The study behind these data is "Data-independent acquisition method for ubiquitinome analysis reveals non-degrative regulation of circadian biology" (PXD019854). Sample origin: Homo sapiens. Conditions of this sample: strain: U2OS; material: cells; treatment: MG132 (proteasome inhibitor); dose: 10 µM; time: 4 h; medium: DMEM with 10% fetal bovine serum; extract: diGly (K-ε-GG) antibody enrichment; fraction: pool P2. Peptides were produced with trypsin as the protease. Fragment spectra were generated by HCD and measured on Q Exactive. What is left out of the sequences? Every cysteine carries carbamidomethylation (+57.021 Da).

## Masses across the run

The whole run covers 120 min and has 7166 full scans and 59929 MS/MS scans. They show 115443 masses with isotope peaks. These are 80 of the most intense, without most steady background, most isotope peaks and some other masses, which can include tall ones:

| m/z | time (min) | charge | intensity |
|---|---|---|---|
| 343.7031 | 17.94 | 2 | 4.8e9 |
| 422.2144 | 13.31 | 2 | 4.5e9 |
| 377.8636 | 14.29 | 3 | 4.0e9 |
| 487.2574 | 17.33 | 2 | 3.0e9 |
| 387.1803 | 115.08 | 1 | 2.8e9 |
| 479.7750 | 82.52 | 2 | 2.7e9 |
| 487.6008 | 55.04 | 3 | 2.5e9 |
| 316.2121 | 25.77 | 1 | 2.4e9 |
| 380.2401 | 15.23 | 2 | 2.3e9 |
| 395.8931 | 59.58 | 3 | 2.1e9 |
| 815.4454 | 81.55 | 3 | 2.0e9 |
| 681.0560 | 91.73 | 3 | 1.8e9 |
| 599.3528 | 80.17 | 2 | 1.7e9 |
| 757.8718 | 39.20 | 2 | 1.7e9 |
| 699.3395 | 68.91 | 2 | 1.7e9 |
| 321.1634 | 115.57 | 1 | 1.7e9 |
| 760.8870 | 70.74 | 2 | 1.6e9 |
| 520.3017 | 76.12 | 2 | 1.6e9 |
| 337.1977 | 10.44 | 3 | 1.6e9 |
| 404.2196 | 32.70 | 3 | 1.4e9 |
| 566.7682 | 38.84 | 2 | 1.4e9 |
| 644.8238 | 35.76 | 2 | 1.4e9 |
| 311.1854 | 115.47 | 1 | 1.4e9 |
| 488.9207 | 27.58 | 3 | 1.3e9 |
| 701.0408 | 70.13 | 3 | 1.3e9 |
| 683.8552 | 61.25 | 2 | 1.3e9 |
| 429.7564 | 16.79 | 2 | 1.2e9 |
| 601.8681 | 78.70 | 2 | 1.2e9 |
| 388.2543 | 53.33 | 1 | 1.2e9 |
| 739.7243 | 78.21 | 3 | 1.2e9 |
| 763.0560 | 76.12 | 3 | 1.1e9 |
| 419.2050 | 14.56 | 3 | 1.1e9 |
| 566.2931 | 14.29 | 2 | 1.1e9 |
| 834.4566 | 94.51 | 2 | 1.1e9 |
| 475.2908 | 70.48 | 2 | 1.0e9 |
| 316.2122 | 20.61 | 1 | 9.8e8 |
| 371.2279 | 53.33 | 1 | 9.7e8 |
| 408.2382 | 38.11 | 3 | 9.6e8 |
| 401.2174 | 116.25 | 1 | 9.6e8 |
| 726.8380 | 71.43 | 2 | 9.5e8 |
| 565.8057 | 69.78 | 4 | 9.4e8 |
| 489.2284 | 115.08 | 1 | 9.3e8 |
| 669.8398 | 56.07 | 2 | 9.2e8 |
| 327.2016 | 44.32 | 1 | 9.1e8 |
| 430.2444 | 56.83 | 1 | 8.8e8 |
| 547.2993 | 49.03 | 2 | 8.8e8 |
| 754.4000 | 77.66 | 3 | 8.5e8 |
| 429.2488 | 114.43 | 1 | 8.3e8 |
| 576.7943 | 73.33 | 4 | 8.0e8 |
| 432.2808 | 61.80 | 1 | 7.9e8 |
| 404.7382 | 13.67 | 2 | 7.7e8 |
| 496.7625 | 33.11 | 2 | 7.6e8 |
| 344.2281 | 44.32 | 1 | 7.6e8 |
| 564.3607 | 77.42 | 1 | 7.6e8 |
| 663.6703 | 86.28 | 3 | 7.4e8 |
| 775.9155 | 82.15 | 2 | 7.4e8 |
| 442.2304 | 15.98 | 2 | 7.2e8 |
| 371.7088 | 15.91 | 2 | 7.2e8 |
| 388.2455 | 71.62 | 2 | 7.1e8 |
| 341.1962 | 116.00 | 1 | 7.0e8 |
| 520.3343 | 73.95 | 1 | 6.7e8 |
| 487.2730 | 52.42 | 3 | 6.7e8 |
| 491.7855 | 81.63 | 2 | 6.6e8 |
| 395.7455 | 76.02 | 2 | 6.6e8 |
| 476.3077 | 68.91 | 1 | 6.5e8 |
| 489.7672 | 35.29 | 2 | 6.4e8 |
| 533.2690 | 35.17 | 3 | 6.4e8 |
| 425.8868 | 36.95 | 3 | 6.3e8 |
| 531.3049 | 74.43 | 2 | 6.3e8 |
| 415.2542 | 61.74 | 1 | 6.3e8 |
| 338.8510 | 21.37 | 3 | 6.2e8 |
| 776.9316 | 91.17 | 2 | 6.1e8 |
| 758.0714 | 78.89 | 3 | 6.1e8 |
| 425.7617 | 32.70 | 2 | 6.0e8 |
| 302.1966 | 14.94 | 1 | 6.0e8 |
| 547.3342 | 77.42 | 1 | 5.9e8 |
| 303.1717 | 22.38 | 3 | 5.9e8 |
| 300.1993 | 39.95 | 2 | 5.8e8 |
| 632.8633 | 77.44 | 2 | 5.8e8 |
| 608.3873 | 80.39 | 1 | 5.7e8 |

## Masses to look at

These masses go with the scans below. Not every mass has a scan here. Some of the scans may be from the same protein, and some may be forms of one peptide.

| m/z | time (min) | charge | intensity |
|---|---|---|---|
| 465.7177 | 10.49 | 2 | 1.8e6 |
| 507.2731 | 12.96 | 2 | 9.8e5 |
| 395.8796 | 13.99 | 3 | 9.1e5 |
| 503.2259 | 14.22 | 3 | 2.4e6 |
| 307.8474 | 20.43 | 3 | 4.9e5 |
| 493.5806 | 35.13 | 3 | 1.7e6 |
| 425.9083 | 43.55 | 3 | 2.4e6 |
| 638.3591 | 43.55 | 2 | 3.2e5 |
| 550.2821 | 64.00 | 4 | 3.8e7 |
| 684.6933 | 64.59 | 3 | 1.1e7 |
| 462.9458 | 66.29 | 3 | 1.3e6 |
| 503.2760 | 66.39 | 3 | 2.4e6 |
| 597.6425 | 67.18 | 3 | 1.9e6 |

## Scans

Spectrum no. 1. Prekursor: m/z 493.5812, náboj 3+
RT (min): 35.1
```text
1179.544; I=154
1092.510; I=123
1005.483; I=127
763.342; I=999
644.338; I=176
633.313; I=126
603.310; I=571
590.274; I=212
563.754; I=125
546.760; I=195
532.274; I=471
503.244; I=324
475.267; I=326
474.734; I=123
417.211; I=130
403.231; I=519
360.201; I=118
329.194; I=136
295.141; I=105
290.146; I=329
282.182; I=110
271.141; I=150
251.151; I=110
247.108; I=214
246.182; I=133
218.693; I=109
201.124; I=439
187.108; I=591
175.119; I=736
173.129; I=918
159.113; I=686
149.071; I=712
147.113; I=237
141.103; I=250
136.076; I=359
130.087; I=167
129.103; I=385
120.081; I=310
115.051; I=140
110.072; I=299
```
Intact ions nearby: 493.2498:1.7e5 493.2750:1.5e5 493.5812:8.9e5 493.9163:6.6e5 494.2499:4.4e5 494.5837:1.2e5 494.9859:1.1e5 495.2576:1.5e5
Fragment annotation: y6 763.342; int SL-CO 173.129; y1 175.119; a2 159.113; b2 187.108; y5 603.310; y3 403.231; y4 532.274; int SL 201.124; y2 290.146; y7^2 503.244; y9^2 590.274; y8^2 546.760; y9 1179.544; int SSK[+114.0429] 417.211; y7 1005.483; y8 1092.510; b3-H2O 282.182
Peptide call: VSLSSK[+114.0429]CAEIDR (0.99)
Source protein: DNA repair protein RAD50 (RAD50, Q92878)

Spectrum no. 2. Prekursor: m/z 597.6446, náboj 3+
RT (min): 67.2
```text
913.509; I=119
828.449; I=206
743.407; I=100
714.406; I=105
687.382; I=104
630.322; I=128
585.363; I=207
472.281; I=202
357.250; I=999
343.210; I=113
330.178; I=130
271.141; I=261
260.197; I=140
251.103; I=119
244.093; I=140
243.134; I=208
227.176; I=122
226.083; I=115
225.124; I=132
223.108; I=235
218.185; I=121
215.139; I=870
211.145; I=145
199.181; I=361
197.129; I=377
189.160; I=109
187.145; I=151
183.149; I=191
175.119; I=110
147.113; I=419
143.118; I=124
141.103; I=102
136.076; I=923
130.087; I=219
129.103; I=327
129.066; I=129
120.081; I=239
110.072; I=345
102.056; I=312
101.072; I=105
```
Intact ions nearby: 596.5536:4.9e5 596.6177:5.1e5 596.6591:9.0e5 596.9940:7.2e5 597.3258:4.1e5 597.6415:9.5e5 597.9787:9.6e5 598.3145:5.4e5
Fragment annotation: y3 357.250; immonium Y 136.076; a2 215.139; y1 147.113; y1-H2O 129.103; a1 102.056; int SY-CO 223.108; y1-NH3 130.087; b2 243.134; y5 585.363; y7 828.449; y4 472.281; int PL-CO 183.149; int PL 211.145; int EN 244.093; y2 260.197; b2-H2O 225.124; int K[+114.0429]S 330.178; int SY 251.103; int EN-H2O 226.083; y6 714.406
Peptide call: EIVK[+114.0429]SYENELDPLK (0.99)
Source protein: DNA repair protein RAD50 (RAD50, Q92878)

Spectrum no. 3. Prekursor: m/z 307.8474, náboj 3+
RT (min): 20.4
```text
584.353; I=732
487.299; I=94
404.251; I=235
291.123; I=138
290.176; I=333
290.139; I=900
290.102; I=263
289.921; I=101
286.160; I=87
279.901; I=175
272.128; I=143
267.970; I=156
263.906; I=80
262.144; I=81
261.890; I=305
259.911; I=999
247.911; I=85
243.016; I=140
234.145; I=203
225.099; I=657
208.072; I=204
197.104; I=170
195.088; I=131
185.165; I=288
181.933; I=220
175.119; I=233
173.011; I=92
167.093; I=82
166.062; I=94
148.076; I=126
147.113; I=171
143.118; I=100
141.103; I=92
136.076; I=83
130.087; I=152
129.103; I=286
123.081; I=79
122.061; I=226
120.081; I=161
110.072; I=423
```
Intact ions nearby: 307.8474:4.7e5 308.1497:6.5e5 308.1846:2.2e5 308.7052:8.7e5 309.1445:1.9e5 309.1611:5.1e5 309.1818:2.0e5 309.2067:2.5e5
Fragment annotation: y5 584.353; immonium H 110.072; y1 175.119; y4 487.299
Peptide call: LSHPNVVR (0.90)
Source protein: eIF-2-alpha kinase GCN2 (EIF2AK4, Q9P2K8)

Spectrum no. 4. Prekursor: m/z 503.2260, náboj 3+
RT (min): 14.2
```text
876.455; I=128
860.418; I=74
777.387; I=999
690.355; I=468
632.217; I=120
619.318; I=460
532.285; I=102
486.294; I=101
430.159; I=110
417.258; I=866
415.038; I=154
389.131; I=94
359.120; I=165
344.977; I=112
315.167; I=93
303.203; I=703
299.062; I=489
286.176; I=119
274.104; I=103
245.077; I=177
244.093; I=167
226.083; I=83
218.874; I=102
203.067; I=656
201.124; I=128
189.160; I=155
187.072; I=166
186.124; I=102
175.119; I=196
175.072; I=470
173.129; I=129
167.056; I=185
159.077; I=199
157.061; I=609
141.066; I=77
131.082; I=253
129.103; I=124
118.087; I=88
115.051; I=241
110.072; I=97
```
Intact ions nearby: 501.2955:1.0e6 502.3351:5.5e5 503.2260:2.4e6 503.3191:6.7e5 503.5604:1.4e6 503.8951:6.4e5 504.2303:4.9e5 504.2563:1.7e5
Fragment annotation: y6 777.387; y2 417.258; b2 203.067; a2 175.072; y5 690.355; y4 619.318; int SA-CO 131.082; int SA 159.077; y1 175.119; int DE 245.077; int EN 244.093; int DA 187.072; int DEN 359.120; y7 876.455; b6 632.217; int ADEN 430.159; b3 274.104; y3 532.285; b4 389.131; int EN-H2O 226.083; int SA-H2O 141.066
Peptide call: SDADENVSASDK[+114.0429]R (0.99)
Source protein: DNA repair protein RAD50 (RAD50, Q92878)

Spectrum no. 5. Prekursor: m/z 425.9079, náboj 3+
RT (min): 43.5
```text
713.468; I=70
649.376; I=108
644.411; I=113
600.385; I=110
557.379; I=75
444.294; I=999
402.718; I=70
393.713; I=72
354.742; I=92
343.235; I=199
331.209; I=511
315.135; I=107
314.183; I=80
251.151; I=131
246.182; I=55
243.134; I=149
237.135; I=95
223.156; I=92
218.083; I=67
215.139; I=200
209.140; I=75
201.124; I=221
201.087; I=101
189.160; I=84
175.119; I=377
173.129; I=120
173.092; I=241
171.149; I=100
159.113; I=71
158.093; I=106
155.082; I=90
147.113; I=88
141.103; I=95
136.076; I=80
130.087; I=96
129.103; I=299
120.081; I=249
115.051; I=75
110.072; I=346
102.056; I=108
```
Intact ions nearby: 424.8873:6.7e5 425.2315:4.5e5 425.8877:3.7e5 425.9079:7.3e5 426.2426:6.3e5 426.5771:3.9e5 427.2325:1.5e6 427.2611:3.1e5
Fragment annotation: y4 444.294; y3 331.209; y1 175.119; int SI 201.124; a2 215.139; b2 243.134; int SI-CO 173.129; y6 644.411; immonium E 102.056; y1-NH3 158.093; y3-NH3 314.183; y5 557.379
Peptide call: IEK[+114.0429]M[+15.9949]SILGVR (0.99)
Source protein: DNA repair protein RAD50 (RAD50, Q92878)

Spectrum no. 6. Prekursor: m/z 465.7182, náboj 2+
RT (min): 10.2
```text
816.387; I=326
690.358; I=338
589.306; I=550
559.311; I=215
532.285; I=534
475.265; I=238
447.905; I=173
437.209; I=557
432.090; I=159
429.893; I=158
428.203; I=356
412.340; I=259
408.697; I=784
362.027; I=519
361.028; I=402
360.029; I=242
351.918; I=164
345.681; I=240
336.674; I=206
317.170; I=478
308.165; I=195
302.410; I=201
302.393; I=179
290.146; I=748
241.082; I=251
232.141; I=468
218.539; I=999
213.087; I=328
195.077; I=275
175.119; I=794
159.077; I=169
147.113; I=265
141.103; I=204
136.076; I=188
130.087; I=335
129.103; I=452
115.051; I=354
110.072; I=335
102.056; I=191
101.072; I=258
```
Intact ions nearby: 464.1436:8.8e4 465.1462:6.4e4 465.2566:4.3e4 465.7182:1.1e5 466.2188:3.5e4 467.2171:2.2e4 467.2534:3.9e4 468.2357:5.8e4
Fragment annotation: y1 175.119; y2 290.146; y4 589.306; y3 532.285; y5 690.358; a2 213.087; immonium Q 101.072; b2 241.082; y5^2 345.681; y5-H2O^2 336.674; immonium E 102.056
Peptide call: [-17.0265]-QETGK[+114.0429]DR (0.99)
Source protein: Alpha-N-acetylgalactosaminide alpha-2,6-sialyltransferase 5 (ST6GALNAC5, Q9BVH7)

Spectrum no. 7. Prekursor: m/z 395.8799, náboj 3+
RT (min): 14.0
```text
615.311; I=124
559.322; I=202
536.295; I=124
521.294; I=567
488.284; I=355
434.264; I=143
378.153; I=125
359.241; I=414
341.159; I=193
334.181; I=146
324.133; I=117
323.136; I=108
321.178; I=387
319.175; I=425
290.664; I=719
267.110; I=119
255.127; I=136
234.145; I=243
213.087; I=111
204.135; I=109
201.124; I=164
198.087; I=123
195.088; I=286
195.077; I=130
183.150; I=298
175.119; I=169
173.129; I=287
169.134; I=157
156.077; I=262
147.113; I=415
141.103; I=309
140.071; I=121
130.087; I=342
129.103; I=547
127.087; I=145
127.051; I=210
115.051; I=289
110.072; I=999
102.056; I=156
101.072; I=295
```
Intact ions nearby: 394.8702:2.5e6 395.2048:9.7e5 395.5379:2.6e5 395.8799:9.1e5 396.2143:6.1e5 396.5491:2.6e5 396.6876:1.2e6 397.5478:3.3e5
Fragment annotation: immonium H 110.072; y5 521.294; y1-H2O 129.103; y1 147.113; y3 321.178; y1-NH3 130.087; b2 195.088; y2 234.145; immonium E 102.056; y4 434.264; b3 324.133
Peptide call: HGEK[+114.0429]VSLSSK (0.99)
Source protein: DNA repair protein RAD50 (RAD50, Q92878)

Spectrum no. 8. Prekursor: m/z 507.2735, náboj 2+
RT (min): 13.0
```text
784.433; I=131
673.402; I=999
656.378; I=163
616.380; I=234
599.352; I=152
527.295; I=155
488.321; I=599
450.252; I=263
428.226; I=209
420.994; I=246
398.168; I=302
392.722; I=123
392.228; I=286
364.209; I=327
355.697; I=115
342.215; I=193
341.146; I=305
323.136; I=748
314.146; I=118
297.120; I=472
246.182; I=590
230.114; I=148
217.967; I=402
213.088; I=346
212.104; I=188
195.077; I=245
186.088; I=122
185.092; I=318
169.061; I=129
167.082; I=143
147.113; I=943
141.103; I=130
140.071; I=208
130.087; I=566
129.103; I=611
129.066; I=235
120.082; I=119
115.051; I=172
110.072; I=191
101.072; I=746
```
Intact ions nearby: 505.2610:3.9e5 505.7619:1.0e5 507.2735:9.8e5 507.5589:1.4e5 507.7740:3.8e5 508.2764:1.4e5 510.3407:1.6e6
Fragment annotation: y5 673.402; y1 147.113; b3-H2O 323.136; immonium Q 101.072; y1-H2O 129.103; y3 488.321; y2 246.182; y1-NH3 130.087; b2 213.088; a2 185.092; b3 341.146; b4 398.168; b2-H2O 195.077; y4 616.380; int GQK[+114.0429] 428.226; int K[+114.0429]V 342.215; int TQ-H2O 212.104; y5-NH3 656.378; int GQK[+114.0429]V 527.295; y4-NH3 599.352; int TQ 230.114; y6-NH3 784.433; y6-NH3^2 392.722; int QG 186.088; int QGQ 314.146
Peptide call: [-17.0265]-QTQGQK[+114.0429]VK (0.99)
Source protein: DNA repair protein RAD50 (RAD50, Q92878)

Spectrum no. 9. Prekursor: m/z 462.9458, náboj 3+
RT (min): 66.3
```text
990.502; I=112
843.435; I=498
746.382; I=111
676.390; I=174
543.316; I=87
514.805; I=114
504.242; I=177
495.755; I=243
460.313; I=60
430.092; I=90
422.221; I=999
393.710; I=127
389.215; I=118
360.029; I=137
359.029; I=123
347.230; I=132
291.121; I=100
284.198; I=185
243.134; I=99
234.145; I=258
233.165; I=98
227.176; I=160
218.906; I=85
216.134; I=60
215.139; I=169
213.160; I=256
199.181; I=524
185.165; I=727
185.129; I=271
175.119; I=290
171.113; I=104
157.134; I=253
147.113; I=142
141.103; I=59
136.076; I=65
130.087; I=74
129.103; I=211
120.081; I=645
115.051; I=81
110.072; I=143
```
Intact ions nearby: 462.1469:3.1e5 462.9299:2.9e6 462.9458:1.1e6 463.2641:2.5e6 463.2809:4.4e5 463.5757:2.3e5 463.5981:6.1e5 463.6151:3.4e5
Fragment annotation: a2 199.181; y2 234.145; y1-H2O 129.103; y6 676.390; b2 227.176; y1 147.113; y3 347.230; y1-NH3 130.087; y2-H2O 216.134; y4 460.313
Peptide call: IIELK[+114.0429]SEILSK (0.99)
Source protein: DNA repair protein RAD50 (RAD50, Q92878)

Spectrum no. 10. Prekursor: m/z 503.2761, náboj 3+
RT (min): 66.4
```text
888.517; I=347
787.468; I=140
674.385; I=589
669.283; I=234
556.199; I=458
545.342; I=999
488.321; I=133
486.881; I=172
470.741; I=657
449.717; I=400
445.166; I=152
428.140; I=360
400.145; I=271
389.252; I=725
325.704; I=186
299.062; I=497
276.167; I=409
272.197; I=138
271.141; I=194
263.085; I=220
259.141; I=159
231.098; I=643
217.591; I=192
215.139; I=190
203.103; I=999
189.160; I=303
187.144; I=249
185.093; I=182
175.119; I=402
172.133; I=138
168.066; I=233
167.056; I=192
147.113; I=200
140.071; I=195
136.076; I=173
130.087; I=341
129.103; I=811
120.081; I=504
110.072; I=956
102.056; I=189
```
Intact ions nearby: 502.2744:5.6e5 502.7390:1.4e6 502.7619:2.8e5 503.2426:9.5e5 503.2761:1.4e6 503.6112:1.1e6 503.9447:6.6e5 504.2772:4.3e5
Fragment annotation: a2 203.103; y5 545.342; y3 389.252; b2 231.098; y6 674.385; immonium F 120.081; y2 276.167; y1 175.119; y8 888.517; int TL-CO 187.144; int TL 215.139; immonium E 102.056; y2-NH3 259.141; y7 787.468; y4 488.321
Peptide call: TEFK[+114.0429]TLEGVITR (0.99)
Source protein: DNA repair protein RAD50 (RAD50, Q92878)

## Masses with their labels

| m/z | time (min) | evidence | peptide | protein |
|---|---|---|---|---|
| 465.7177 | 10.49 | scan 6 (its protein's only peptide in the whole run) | [-17.0265]-QETGK[+114.0429]DR | ST6GALNAC5 (rests on one peptide) |
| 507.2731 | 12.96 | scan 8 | [-17.0265]-QTQGQK[+114.0429]VK | RAD50 |
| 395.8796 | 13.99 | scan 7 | HGEK[+114.0429]VSLSSK | RAD50 |
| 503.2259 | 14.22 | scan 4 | SDADENVSASDK[+114.0429]R | RAD50 |
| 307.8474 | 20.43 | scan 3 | LSHPNVVR | EIF2AK4 |
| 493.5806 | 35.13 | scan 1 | VSLSSK[+114.0429]CAEIDR | RAD50 |
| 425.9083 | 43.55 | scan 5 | IEK[+114.0429]M[+15.9949]SILGVR | RAD50 |
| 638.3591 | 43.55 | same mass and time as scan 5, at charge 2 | IEK[+114.0429]M[+15.9949]SILGVR | RAD50 |
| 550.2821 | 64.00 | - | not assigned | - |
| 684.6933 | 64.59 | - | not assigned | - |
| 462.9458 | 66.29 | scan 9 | IIELK[+114.0429]SEILSK | RAD50 |
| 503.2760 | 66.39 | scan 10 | TEFK[+114.0429]TLEGVITR | RAD50 |
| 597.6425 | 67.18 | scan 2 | EIVK[+114.0429]SYENELDPLK | RAD50 |

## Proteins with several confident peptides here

- Scans 1, 2, 4, 5, 7, 8, 9 and 10: 8 peptides of DNA repair protein RAD50 (RAD50, Q92878). These scans cover residues 4-13, 109-120, 123-138, 197-204, 239-252, 442-452 and 1167-1179 of its 1312 residues.